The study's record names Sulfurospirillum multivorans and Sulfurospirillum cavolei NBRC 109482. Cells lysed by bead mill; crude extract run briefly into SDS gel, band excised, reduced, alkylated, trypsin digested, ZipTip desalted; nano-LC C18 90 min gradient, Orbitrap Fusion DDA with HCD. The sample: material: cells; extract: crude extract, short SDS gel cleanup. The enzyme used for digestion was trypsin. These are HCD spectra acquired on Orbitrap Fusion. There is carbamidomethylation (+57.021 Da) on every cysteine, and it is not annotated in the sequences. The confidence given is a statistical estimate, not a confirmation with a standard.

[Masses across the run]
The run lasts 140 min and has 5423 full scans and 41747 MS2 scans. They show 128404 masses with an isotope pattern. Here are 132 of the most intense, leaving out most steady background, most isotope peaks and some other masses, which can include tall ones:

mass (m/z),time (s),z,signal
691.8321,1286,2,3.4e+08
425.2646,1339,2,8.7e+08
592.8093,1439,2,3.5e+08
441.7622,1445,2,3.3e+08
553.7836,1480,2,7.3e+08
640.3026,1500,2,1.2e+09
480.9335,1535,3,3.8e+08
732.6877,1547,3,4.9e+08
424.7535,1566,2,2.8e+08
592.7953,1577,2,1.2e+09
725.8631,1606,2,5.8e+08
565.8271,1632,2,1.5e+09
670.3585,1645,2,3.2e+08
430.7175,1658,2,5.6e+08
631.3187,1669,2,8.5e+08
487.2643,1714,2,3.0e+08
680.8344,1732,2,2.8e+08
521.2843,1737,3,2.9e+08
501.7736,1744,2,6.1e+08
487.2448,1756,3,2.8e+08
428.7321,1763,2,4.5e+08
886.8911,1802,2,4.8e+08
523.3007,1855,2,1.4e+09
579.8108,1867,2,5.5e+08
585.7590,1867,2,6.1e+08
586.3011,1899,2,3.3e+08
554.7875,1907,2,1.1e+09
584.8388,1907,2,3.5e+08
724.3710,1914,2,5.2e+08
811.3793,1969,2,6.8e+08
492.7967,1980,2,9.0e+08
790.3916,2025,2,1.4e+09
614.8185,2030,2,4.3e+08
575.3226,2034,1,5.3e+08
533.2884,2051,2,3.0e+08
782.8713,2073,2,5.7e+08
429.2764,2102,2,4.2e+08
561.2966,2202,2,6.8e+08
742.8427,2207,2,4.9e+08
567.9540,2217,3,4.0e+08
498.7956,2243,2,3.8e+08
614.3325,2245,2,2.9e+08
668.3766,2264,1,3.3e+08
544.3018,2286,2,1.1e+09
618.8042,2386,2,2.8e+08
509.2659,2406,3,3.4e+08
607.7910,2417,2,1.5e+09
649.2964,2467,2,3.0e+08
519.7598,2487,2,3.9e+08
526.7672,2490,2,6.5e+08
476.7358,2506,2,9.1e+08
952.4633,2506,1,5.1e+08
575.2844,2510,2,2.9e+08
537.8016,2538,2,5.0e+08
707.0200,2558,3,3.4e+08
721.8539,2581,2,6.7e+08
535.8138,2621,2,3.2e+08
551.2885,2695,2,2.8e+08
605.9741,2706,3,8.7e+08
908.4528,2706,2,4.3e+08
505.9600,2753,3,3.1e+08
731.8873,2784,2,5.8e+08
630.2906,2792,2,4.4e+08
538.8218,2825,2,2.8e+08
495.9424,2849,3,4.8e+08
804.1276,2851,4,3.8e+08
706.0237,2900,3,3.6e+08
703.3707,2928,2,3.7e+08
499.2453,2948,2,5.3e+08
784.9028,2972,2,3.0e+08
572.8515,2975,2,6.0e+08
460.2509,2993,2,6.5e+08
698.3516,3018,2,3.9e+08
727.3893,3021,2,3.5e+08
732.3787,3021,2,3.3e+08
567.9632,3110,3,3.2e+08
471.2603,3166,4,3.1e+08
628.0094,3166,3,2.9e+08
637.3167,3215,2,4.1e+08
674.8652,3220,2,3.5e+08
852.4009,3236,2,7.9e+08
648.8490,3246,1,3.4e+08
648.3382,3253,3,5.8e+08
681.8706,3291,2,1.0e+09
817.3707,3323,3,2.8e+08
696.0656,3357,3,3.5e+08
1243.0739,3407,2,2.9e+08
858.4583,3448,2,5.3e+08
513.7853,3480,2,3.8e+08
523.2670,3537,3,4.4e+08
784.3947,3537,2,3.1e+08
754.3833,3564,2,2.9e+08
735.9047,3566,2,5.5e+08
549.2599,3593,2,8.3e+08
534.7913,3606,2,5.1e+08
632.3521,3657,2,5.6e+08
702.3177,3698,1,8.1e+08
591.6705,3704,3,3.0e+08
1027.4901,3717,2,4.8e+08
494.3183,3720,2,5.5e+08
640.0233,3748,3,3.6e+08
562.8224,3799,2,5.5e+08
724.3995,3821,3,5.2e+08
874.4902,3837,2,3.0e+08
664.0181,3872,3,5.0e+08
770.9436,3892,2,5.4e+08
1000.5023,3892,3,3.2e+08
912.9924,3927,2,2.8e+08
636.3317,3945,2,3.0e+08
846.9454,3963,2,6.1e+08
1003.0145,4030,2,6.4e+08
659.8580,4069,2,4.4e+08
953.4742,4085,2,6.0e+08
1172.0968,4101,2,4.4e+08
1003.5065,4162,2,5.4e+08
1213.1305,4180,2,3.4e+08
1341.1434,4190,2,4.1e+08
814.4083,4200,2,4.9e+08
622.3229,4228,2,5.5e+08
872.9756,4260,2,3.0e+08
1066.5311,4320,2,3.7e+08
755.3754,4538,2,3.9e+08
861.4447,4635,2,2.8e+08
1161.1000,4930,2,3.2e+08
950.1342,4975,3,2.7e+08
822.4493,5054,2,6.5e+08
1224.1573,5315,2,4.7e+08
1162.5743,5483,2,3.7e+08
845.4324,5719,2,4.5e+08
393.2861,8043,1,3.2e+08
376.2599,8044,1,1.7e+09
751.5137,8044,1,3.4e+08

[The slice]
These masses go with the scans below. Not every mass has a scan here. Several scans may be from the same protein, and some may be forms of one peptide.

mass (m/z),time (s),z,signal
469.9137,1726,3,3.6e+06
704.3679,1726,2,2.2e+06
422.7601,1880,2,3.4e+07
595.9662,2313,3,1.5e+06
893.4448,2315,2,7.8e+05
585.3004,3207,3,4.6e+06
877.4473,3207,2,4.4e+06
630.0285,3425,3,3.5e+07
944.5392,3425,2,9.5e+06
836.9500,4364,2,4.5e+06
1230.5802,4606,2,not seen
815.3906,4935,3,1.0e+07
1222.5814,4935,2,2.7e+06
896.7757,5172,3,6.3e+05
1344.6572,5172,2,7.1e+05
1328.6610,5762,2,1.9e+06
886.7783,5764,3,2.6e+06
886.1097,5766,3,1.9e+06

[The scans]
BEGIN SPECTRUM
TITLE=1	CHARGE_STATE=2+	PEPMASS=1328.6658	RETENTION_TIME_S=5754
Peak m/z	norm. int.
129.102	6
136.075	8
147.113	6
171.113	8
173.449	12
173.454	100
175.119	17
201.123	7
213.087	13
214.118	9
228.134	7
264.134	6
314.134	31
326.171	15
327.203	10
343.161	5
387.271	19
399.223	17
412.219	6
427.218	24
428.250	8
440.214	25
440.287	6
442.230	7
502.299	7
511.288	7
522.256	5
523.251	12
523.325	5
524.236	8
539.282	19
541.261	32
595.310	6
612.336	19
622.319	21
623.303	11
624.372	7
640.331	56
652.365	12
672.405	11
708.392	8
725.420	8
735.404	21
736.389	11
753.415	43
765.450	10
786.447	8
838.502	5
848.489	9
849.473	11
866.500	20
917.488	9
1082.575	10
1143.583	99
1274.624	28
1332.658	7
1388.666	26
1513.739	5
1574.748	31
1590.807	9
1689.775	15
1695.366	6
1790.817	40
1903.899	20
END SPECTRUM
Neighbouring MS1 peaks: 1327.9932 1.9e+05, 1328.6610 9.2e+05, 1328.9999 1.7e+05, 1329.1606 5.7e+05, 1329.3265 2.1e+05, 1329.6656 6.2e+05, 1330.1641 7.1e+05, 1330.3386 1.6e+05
Annotation:
| m/z | ion |
|---|---|
| 175.119 | y1 |
| 387.271 | y3 |
| 502.299 | y4 |
| 672.405 | y6 |
| 786.447 | y7 |
| 917.488 | y8 |
| 1143.583 | y10 |
| 1274.624 | y11 |
| 1388.666 | y12 |
| 1574.748 | y13 |
| 1689.775 | y14 |
| 1790.817 | y15 |
| 1903.899 | y16 |
| 314.134 | b3 |
| 427.218 | b4 |
| 541.261 | b5 |
| 640.331 | b6 |
| 753.415 | b7 |
| 866.500 | b8 |
| 1082.575 | b10 |
| 1513.739 | b13 |
| 523.251 | b5-H2O |
| 524.236 | b5-NH3 |
| 622.319 | b6-H2O |
| 623.303 | b6-NH3 |
| 735.404 | b7-H2O |
| 736.389 | b7-NH3 |
| 848.489 | b8-H2O |
| 849.473 | b8-NH3 |
| 171.113 | a2 |
| 399.223 | a4 |
| 612.336 | a6 |
| 725.420 | a7 |
| 838.502 | a8 |
| 213.087 | int. PD |
| 214.118 | int. NV |
| 228.134 | int. IN |
| 326.171 | int. PDI |
| 327.203 | int. INV |
| 343.161 | int. DIN |
| 440.214 | int. PDIN |
| 440.287 | int. INVL |
| 442.230 | int. DINV |
| 539.282 | int. PDINV |
| 652.365 | int. PDINVL |
Candidate sequences:
1. TPDINVLITDWNMPEMNGLDLVR	0.99
Source protein: Chemotaxis regulator CheY (SMUL_2460, A0AA86E0A4)

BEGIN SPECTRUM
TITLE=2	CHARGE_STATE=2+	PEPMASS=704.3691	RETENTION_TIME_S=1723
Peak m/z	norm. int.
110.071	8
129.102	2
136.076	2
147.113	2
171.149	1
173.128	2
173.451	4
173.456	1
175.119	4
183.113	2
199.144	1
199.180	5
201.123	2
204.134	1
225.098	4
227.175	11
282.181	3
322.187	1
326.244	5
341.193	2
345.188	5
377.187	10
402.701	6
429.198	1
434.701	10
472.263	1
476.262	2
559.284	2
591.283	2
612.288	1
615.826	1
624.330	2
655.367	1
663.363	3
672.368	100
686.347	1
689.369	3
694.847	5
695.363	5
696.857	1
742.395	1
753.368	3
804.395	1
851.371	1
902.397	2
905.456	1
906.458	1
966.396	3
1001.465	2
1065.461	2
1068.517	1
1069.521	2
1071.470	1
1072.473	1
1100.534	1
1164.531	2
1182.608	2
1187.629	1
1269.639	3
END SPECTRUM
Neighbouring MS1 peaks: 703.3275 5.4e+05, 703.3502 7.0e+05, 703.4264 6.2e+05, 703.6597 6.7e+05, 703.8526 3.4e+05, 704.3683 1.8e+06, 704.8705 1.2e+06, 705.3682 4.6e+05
Annotation:
| m/z | ion |
|---|---|
| 175.119 | y1 |
| 753.368 | y6 |
| 377.187 | y6++ |
| 434.701 | y7++ |
| 591.283 | y10++ |
| 227.175 | b2 |
| 326.244 | b3 |
| 655.367 | b6 |
| 742.395 | b7 |
| 689.369 | y6-CH4SO |
| 345.188 | y6-CH4SO++ |
| 804.395 | y7-CH4SO |
| 851.371 | y7-NH3 |
| 402.701 | y7-CH4SO++ |
| 966.396 | y8-NH3 |
| 1065.461 | y9-NH3 |
| 1164.531 | y10-NH3 |
| 559.284 | y10-CH4SO++ |
| 199.180 | a2 |
| 672.368 | p-CH4SO++ |
| 695.363 | p-H2O++ |
| 429.198 | int. VVDD |
Candidate sequences:
1. LLVVDDSSTM(+15.99)RR	0.99
Source protein: Chemotaxis regulator CheY (SMUL_2460, A0AA86E0A4)

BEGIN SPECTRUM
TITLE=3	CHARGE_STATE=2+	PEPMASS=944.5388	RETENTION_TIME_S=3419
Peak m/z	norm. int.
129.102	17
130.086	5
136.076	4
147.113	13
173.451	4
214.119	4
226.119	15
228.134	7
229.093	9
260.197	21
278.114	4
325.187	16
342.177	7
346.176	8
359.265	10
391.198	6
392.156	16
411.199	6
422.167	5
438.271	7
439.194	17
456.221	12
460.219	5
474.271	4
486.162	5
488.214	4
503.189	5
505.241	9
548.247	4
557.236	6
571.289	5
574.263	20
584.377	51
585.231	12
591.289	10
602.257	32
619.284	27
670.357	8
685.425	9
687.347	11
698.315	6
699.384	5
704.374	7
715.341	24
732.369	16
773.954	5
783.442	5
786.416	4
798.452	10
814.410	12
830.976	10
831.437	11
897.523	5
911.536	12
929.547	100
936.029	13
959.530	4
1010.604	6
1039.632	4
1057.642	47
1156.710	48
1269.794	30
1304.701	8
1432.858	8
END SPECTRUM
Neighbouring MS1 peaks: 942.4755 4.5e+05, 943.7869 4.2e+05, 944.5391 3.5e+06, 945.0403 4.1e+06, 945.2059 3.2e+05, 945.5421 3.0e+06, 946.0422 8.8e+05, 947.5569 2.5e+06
Annotation:
| m/z | ion |
|---|---|
| 147.113 | y1 |
| 260.197 | y2 |
| 359.265 | y3 |
| 584.377 | y5 |
| 685.425 | y6 |
| 929.547 | y8 |
| 1057.642 | y9 |
| 1156.710 | y10 |
| 1269.794 | y11 |
| 1432.858 | y12 |
| 773.954 | y13++ |
| 830.976 | y14++ |
| 228.134 | b3 |
| 342.177 | b4 |
| 456.221 | b5 |
| 619.284 | b6 |
| 732.369 | b7 |
| 831.437 | b8 |
| 959.530 | b9 |
| 1304.701 | b12 |
| 129.102 | y1-H2O |
| 130.086 | y1-NH3 |
| 911.536 | y8-H2O |
| 1039.632 | y9-H2O |
| 439.194 | b5-NH3 |
| 602.257 | b6-NH3 |
| 715.341 | b7-NH3 |
| 814.410 | b8-NH3 |
| 591.289 | a6 |
| 704.374 | a7 |
| 936.029 | p-NH3++ |
| 214.119 | int. VN |
| 226.119 | int. PQ |
| 229.093 | int. NN |
| 278.114 | int. NY |
| 325.187 | int. PQV |
| 346.176 | int. PFT |
| 391.198 | int. NYI |
| 392.156 | int. NNY |
| 438.271 | int. PQVL |
| 474.271 | int. KPFT |
| 505.241 | int. NNYI |
| 571.289 | int. PFTPQ |
| 670.357 | int. PFTPQV |
| 136.076 | immonium Y |
Candidate sequences:
1. AGVNNYIVKPFTPQVLK	0.99
Source protein: Chemotaxis regulator CheY (SMUL_2460, A0AA86E0A4)

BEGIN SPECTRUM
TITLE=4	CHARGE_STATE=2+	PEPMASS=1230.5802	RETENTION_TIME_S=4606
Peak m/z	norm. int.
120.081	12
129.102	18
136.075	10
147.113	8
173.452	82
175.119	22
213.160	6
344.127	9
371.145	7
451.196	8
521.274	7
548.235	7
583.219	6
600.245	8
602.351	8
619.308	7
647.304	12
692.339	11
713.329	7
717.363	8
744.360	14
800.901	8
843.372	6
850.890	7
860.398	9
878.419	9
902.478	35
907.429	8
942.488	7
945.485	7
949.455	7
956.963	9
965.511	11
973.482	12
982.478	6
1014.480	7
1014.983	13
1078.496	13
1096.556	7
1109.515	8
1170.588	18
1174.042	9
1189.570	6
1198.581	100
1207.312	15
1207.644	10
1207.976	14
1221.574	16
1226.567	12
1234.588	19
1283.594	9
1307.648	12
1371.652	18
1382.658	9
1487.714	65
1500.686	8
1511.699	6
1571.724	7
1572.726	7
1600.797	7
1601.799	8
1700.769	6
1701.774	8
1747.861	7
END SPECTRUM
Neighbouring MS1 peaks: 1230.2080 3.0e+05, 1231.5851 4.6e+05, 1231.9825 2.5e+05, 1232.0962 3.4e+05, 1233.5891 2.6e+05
Annotation:
| m/z | ion |
|---|---|
| 175.119 | y1 |
| 451.196 | y3 |
| 692.339 | y5 |
| 878.419 | y6 |
| 949.455 | y7 |
| 1078.496 | y8 |
| 1234.588 | y10 |
| 1371.652 | y11 |
| 1500.686 | y12 |
| 1571.724 | y13 |
| 1700.769 | y14 |
| 850.890 | y14++ |
| 907.429 | y15++ |
| 956.963 | y16++ |
| 1014.480 | y17++ |
| 1174.042 | y20++ |
| 548.235 | b5 |
| 647.304 | b6 |
| 1226.567 | b11 |
| 1283.594 | b12 |
| 1382.658 | b13 |
| 1511.699 | b14 |
| 1170.588 | y10-CH4SO |
| 1307.648 | y11-CH4SO |
| 982.478 | y17-CH4SO++ |
| 619.308 | a6 |
| 1198.581 | a11 |
| 1221.574 | p-H2O++ |
| 120.081 | immonium F |
| 1014.983 | y17++ iso1 |
| 1572.726 | y13 iso1 |
| 1701.774 | y14 iso1 |
Candidate sequences:
1. LGFDDVLEAEHGVEAWQIM(+15.99)ER	0.99
Source protein: Chemotaxis regulator CheY (SMUL_2460, A0AA86E0A4)

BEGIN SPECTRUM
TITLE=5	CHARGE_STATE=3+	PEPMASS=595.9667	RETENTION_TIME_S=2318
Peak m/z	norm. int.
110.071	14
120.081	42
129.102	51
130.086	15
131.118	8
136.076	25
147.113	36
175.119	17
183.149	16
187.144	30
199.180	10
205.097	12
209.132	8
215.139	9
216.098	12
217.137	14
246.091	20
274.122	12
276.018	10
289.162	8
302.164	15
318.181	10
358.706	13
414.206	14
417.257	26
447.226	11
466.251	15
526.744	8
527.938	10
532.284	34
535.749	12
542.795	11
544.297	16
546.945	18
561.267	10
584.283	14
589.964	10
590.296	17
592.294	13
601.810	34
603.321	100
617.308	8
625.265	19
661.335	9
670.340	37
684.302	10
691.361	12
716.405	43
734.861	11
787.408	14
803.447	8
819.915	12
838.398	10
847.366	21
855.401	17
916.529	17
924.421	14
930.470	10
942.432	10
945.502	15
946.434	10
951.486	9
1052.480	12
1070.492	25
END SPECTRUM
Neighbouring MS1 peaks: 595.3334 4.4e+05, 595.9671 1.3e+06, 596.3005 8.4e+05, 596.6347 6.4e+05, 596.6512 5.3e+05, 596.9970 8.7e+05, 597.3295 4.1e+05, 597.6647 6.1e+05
Annotation:
| m/z | ion |
|---|---|
| 147.113 | y1 |
| 592.294 | y6 |
| 691.361 | y7 |
| 838.398 | y8 |
| 951.486 | y9 |
| 625.265 | b5 |
| 129.102 | y1-H2O |
| 130.086 | y1-NH3 |
| 561.267 | b5-CH4SO |
| 930.470 | b8-H2O |
| 589.964 | p-H2O+++ |
| 136.076 | immonium Y |
| 590.296 | p-H2O+++ iso1 |
Candidate sequences:
1. KYEGM(+15.99)PIIM(+15.99)VTTEGGK	0.90
Source protein: Chemotaxis regulator CheY (SMUL_2460, A0AA86E0A4)

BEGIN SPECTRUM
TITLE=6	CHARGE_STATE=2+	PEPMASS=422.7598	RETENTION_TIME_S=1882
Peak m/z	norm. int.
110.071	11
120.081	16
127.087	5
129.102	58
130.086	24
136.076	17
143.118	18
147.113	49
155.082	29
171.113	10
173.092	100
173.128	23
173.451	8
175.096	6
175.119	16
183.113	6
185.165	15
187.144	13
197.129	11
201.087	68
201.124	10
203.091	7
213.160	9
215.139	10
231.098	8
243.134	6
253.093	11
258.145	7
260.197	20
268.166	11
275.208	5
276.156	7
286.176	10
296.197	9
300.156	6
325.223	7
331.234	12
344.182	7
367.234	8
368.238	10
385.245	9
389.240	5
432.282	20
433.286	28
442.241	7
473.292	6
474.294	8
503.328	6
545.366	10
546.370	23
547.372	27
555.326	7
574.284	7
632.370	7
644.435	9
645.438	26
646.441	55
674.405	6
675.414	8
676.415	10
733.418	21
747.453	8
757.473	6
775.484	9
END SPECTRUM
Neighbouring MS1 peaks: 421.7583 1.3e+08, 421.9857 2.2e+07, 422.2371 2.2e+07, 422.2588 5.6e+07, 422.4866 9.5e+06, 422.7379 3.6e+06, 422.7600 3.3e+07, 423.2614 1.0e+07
Annotation:
| m/z | ion |
|---|---|
| 147.113 | y1 |
| 260.197 | y2 |
| 331.234 | y3 |
| 432.282 | y4 |
| 545.366 | y5 |
| 644.435 | y6 |
| 201.087 | b2 |
| 300.156 | b3 |
| 129.102 | y1-H2O |
| 130.086 | y1-NH3 |
| 173.092 | a2 |
| 268.166 | int. ITA-H2O |
| 286.176 | int. ITA |
| 385.245 | int. VITA |
Candidate sequences:
1. AEVITALK	0.99
Source protein: Chemotaxis regulator CheY (SMUL_2460, A0AA86E0A4)

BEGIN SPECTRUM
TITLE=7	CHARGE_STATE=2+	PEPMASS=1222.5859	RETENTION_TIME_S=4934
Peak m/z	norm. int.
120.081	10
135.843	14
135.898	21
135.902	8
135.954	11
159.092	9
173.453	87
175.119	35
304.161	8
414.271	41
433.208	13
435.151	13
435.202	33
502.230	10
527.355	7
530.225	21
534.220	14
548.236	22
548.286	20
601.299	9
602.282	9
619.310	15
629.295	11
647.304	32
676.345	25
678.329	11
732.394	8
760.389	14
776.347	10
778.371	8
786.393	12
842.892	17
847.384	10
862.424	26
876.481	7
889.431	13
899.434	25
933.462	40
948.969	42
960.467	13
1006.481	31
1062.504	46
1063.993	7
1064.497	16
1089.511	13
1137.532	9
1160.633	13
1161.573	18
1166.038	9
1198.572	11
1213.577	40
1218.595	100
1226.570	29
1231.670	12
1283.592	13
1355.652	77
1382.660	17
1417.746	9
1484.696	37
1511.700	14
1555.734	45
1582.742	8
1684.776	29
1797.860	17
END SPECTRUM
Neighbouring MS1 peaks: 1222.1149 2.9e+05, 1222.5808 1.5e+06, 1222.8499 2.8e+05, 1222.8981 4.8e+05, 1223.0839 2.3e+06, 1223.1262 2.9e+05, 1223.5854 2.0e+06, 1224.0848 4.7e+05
Relative to scan 4, the neutral mass is about 15.99 Da lighter. Recurring here: scan 4's b5, b6, b11, b12, b13, b14 and y1. Moved by the same mass: scan 4's y3 to 435.202, y5 to 676.345, y6 to 862.424, y7 to 933.462, y8 to 1062.504.
Annotation:
| m/z | ion |
|---|---|
| 175.119 | y1 |
| 304.161 | y2 |
| 435.202 | y3 |
| 548.286 | y4 |
| 676.345 | y5 |
| 862.424 | y6 |
| 933.462 | y7 |
| 1062.504 | y8 |
| 1161.573 | y9 |
| 1218.595 | y10 |
| 1355.652 | y11 |
| 678.329 | y11++ |
| 1484.696 | y12 |
| 1555.734 | y13 |
| 778.371 | y13++ |
| 1684.776 | y14 |
| 842.892 | y14++ |
| 1797.860 | y15 |
| 899.434 | y15++ |
| 948.969 | y16++ |
| 1006.481 | y17++ |
| 1063.993 | y18++ |
| 1137.532 | y19++ |
| 1166.038 | y20++ |
| 433.208 | b4 |
| 548.236 | b5 |
| 647.304 | b6 |
| 760.389 | b7 |
| 889.431 | b8 |
| 960.467 | b9 |
| 1089.511 | b10 |
| 1226.570 | b11 |
| 1283.592 | b12 |
| 1382.660 | b13 |
| 1511.700 | b14 |
| 1582.742 | b15 |
| 530.225 | b5-H2O |
| 629.295 | b6-H2O |
| 619.310 | a6 |
| 732.394 | a7 |
| 1198.572 | a11 |
| 1213.577 | p-H2O++ |
| 435.151 | int. GFDD |
| 502.230 | int. QIME |
| 120.081 | immonium F |
| 159.092 | immonium W |
| 1064.497 | y18++ iso1 |
Candidate sequences:
1. LGFDDVLEAEHGVEAWQIMER	0.99
Source protein: Chemotaxis regulator CheY (SMUL_2460, A0AA86E0A4)

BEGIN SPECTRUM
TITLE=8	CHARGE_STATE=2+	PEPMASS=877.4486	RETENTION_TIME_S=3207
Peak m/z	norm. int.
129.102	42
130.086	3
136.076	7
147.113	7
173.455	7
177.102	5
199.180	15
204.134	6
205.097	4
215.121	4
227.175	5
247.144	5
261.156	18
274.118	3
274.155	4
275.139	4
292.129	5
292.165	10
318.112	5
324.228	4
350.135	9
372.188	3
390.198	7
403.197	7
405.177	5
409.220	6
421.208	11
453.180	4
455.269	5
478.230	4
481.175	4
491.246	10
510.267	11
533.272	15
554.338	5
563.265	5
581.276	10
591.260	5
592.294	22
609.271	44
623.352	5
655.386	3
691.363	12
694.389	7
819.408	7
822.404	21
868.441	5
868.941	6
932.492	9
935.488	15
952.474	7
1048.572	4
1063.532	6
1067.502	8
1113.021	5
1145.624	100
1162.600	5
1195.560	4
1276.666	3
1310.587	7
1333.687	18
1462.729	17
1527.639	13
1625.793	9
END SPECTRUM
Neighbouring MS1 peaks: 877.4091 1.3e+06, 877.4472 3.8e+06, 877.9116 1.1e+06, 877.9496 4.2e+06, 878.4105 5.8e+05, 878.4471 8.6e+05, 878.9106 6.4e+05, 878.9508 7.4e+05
Compared with scan 5, the neutral mass is about 32.00 Da lighter. Shared peaks include that scan's y1, y6 and y7.
Annotation:
| m/z | ion |
|---|---|
| 147.113 | y1 |
| 204.134 | y2 |
| 261.156 | y3 |
| 390.198 | y4 |
| 491.246 | y5 |
| 592.294 | y6 |
| 691.363 | y7 |
| 822.404 | y8 |
| 935.488 | y9 |
| 1048.572 | y10 |
| 1145.624 | y11 |
| 1276.666 | y12 |
| 1333.687 | y13 |
| 1462.729 | y14 |
| 1625.793 | y15 |
| 292.165 | b2 |
| 421.208 | b3 |
| 478.230 | b4 |
| 609.271 | b5 |
| 819.408 | b7 |
| 932.492 | b8 |
| 1063.532 | b9 |
| 1162.600 | b10 |
| 129.102 | y1-H2O |
| 130.086 | y1-NH3 |
| 372.188 | y4-H2O |
| 274.155 | b2-H2O |
| 275.139 | b2-NH3 |
| 403.197 | b3-H2O |
| 591.260 | b5-H2O |
| 581.276 | a5 |
| 868.441 | p-H2O++ |
| 868.941 | p-NH3++ |
| 318.112 | int. EGM |
| 324.228 | int. PII |
| 350.135 | int. YEG |
| 455.269 | int. MPII |
| 481.175 | int. YEGM |
| 554.338 | int. PIIMV |
| 655.386 | int. PIIMVT |
| 136.076 | immonium Y |
Candidate sequences:
1. KYEGMPIIMVTTEGGK	0.99
Source protein: Chemotaxis regulator CheY (SMUL_2460, A0AA86E0A4)
Probable second peptide in the scan: LIGCDQDEEALTFSR [z=2] - b2 227.175, y3 409.220, y4 510.267, y5 623.352, y6 694.389, y8 952.474, y9 1067.502, y10 1195.560, y11 1310.587, y13 1527.639

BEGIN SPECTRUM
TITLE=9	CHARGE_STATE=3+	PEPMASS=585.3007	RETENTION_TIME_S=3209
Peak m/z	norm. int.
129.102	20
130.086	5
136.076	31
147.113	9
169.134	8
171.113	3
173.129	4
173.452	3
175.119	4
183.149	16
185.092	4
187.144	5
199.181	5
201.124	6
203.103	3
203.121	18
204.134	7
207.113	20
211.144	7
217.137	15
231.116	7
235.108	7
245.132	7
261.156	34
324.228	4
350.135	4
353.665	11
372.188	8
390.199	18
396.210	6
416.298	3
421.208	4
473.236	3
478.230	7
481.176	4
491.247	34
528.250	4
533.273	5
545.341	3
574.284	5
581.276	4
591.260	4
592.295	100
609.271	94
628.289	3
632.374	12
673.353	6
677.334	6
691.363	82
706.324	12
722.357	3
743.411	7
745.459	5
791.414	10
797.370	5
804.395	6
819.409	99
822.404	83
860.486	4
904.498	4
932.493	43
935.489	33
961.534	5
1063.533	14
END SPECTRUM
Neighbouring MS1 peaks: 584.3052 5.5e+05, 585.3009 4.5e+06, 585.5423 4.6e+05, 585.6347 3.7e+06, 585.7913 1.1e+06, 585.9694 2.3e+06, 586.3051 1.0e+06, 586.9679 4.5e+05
Same neutral mass as scan 8, in a different charge state and at about the same time. Recurring here: scan 8's y2, y3, y4, y5, y6, y7, y8 and y9.
Annotation:
| m/z | ion |
|---|---|
| 147.113 | y1 |
| 204.134 | y2 |
| 261.156 | y3 |
| 390.199 | y4 |
| 491.247 | y5 |
| 592.295 | y6 |
| 691.363 | y7 |
| 822.404 | y8 |
| 935.489 | y9 |
| 421.208 | b3 |
| 478.230 | b4 |
| 609.271 | b5 |
| 706.324 | b6 |
| 353.665 | b6++ |
| 819.409 | b7 |
| 932.493 | b8 |
| 1063.533 | b9 |
| 804.395 | b15++ |
| 129.102 | y1-H2O |
| 130.086 | y1-NH3 |
| 372.188 | y4-H2O |
| 473.236 | y5-H2O |
| 574.284 | y6-H2O |
| 673.353 | y7-H2O |
| 591.260 | b5-H2O |
| 581.276 | a5 |
| 791.414 | a7 |
| 904.498 | a8 |
| 173.129 | int. VT-CO |
| 183.149 | int. PI-CO |
| 185.092 | int. TT-H2O |
| 201.124 | int. VT |
| 203.103 | int. TT |
| 203.121 | int. MV-CO |
| 211.144 | int. PI |
| 217.137 | int. IM-CO |
| 231.116 | int. MV |
| 245.132 | int. IM |
| 324.228 | int. PII |
| 350.135 | int. YEG |
| 481.176 | int. YEGM |
| 136.076 | immonium Y |
Candidate sequences:
1. KYEGMPIIMVTTEGGK	0.99
Source protein: Chemotaxis regulator CheY (SMUL_2460, A0AA86E0A4)

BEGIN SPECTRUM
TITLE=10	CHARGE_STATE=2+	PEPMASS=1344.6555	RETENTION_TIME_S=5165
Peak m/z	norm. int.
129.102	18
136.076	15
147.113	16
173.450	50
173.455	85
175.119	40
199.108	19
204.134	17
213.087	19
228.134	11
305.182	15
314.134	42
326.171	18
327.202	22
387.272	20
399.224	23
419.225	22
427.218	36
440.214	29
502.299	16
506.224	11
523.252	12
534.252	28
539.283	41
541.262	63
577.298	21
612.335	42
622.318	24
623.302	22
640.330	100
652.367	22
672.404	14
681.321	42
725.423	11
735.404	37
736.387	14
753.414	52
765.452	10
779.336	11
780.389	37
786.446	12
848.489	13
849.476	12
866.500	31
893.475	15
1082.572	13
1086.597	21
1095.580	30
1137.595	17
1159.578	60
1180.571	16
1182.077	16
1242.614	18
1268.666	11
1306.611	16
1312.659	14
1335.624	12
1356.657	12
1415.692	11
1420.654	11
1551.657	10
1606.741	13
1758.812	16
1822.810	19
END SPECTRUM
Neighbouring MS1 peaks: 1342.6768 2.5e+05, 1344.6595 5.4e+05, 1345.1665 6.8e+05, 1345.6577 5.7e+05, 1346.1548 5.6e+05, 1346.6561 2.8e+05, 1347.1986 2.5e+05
Relative to scan 1, this peptide measures about 31.98 Da heavier. Recurring here: scan 1's b7, b8, b10, y1, y3, y4, y6 and y7. Moved by the same mass: scan 1's y11 to 1306.611, y12 to 1420.654, y13 to 1606.741, y15 to 1822.810.
Annotation:
| m/z | ion |
|---|---|
| 175.119 | y1 |
| 387.272 | y3 |
| 502.299 | y4 |
| 672.404 | y6 |
| 786.446 | y7 |
| 1159.578 | y10 |
| 1306.611 | y11 |
| 1420.654 | y12 |
| 1606.741 | y13 |
| 1822.810 | y15 |
| 199.108 | b2 |
| 314.134 | b3 |
| 427.218 | b4 |
| 541.262 | b5 |
| 640.330 | b6 |
| 753.414 | b7 |
| 866.500 | b8 |
| 1082.572 | b10 |
| 1095.580 | y10-CH4SO |
| 1242.614 | y11-CH4SO |
| 1356.657 | y12-CH4SO |
| 1758.812 | y15-CH4SO |
| 523.252 | b5-H2O |
| 622.318 | b6-H2O |
| 623.302 | b6-NH3 |
| 735.404 | b7-H2O |
| 736.387 | b7-NH3 |
| 848.489 | b8-H2O |
| 849.476 | b8-NH3 |
| 399.224 | a4 |
| 612.335 | a6 |
| 725.423 | a7 |
| 1312.659 | p-CH4SO++ |
| 213.087 | int. PD |
| 228.134 | int. IN |
| 326.171 | int. PDI |
| 327.202 | int. INV |
| 440.214 | int. PDIN |
| 539.283 | int. PDINV |
| 652.367 | int. PDINVL |
Candidate sequences:
1. TPDINVLITDWNM(+15.99)PEM(+15.99)NGLDLVR	0.99
Source protein: Chemotaxis regulator CheY (SMUL_2460, A0AA86E0A4)

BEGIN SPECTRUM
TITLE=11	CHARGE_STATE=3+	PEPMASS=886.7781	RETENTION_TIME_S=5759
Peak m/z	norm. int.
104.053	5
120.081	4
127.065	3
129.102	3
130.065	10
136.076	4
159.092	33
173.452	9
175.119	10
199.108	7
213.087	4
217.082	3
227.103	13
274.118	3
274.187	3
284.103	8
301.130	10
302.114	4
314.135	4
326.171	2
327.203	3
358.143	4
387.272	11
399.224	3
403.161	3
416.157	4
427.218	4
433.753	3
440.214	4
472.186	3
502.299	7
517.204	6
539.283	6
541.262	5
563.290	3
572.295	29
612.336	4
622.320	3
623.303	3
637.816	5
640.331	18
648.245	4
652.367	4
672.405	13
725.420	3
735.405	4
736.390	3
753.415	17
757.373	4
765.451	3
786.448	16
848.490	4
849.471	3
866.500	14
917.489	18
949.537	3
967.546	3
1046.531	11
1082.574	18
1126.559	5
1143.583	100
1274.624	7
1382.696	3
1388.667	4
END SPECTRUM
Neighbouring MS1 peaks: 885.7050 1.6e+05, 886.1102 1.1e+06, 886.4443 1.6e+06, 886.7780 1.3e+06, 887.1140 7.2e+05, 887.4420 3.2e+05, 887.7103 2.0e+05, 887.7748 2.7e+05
Annotation:
| m/z | ion |
|---|---|
| 175.119 | y1 |
| 274.187 | y2 |
| 387.272 | y3 |
| 502.299 | y4 |
| 672.405 | y6 |
| 786.448 | y7 |
| 917.489 | y8 |
| 1046.531 | y9 |
| 1143.583 | y10 |
| 572.295 | y10++ |
| 1274.624 | y11 |
| 637.816 | y11++ |
| 1388.667 | y12 |
| 199.108 | b2 |
| 314.135 | b3 |
| 427.218 | b4 |
| 541.262 | b5 |
| 640.331 | b6 |
| 753.415 | b7 |
| 866.500 | b8 |
| 967.546 | b9 |
| 1082.574 | b10 |
| 1382.696 | b12 |
| 1126.559 | y10-NH3 |
| 563.290 | y10-H2O++ |
| 622.320 | b6-H2O |
| 623.303 | b6-NH3 |
| 735.405 | b7-H2O |
| 736.390 | b7-NH3 |
| 848.490 | b8-H2O |
| 849.471 | b8-NH3 |
| 949.537 | b9-H2O |
| 399.224 | a4 |
| 612.336 | a6 |
| 725.420 | a7 |
| 213.087 | int. PD |
| 217.082 | int. TD |
| 227.103 | int. PE |
| 274.118 | int. DW-CO |
| 301.130 | int. WN |
| 302.114 | int. DW |
| 326.171 | int. PDI |
| 327.203 | int. INV |
| 358.143 | int. MPE |
| 403.161 | int. TDW |
| 416.157 | int. DWN |
| 440.214 | int. PDIN |
| 472.186 | int. NMPE |
| 517.204 | int. TDWN |
| 539.283 | int. PDINV |
| 652.367 | int. PDINVL |
| 104.053 | immonium M |
| 159.092 | immonium W |
Candidate sequences:
1. TPDINVLITDWNMPEMNGLDLVR isolated at M+2	0.99
Source protein: Chemotaxis regulator CheY (SMUL_2460, A0AA86E0A4)

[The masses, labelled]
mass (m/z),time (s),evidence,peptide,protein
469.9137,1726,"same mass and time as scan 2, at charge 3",LLVVDDSSTM(+15.99)RR,Chemotaxis regulator CheY (A0AA86E0A4)
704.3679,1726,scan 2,LLVVDDSSTM(+15.99)RR,Chemotaxis regulator CheY (A0AA86E0A4)
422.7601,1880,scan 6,AEVITALK,Chemotaxis regulator CheY (A0AA86E0A4)
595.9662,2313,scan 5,KYEGM(+15.99)PIIM(+15.99)VTTEGGK,Chemotaxis regulator CheY (A0AA86E0A4)
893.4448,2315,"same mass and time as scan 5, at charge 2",KYEGM(+15.99)PIIM(+15.99)VTTEGGK,Chemotaxis regulator CheY (A0AA86E0A4)
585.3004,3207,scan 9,KYEGMPIIMVTTEGGK,Chemotaxis regulator CheY (A0AA86E0A4)
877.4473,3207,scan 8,KYEGMPIIMVTTEGGK,Chemotaxis regulator CheY (A0AA86E0A4)
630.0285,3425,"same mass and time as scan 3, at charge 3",AGVNNYIVKPFTPQVLK,Chemotaxis regulator CheY (A0AA86E0A4)
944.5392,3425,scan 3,AGVNNYIVKPFTPQVLK,Chemotaxis regulator CheY (A0AA86E0A4)
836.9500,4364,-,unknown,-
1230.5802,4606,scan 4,LGFDDVLEAEHGVEAWQIM(+15.99)ER,Chemotaxis regulator CheY (A0AA86E0A4)
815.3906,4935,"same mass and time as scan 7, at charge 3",LGFDDVLEAEHGVEAWQIMER,Chemotaxis regulator CheY (A0AA86E0A4)
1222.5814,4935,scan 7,LGFDDVLEAEHGVEAWQIMER,Chemotaxis regulator CheY (A0AA86E0A4)
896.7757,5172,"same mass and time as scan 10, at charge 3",TPDINVLITDWNM(+15.99)PEM(+15.99)NGLDLVR,Chemotaxis regulator CheY (A0AA86E0A4)
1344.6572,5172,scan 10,TPDINVLITDWNM(+15.99)PEM(+15.99)NGLDLVR,Chemotaxis regulator CheY (A0AA86E0A4)
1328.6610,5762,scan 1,TPDINVLITDWNMPEMNGLDLVR,Chemotaxis regulator CheY (A0AA86E0A4)
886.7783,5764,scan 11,TPDINVLITDWNMPEMNGLDLVR isolated at M+2,Chemotaxis regulator CheY (A0AA86E0A4)
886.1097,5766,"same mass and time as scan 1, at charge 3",TPDINVLITDWNMPEMNGLDLVR,Chemotaxis regulator CheY (A0AA86E0A4)

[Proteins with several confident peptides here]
- Scans 1, 2, 3, 4, 5, 6, 7, 8, 9, 10 and 11: 6 peptides of Chemotaxis regulator CheY (SMUL_2460, A0AA86E0A4). These scans cover residues 3-14, 23-66 and 73-113 of its 121 residues.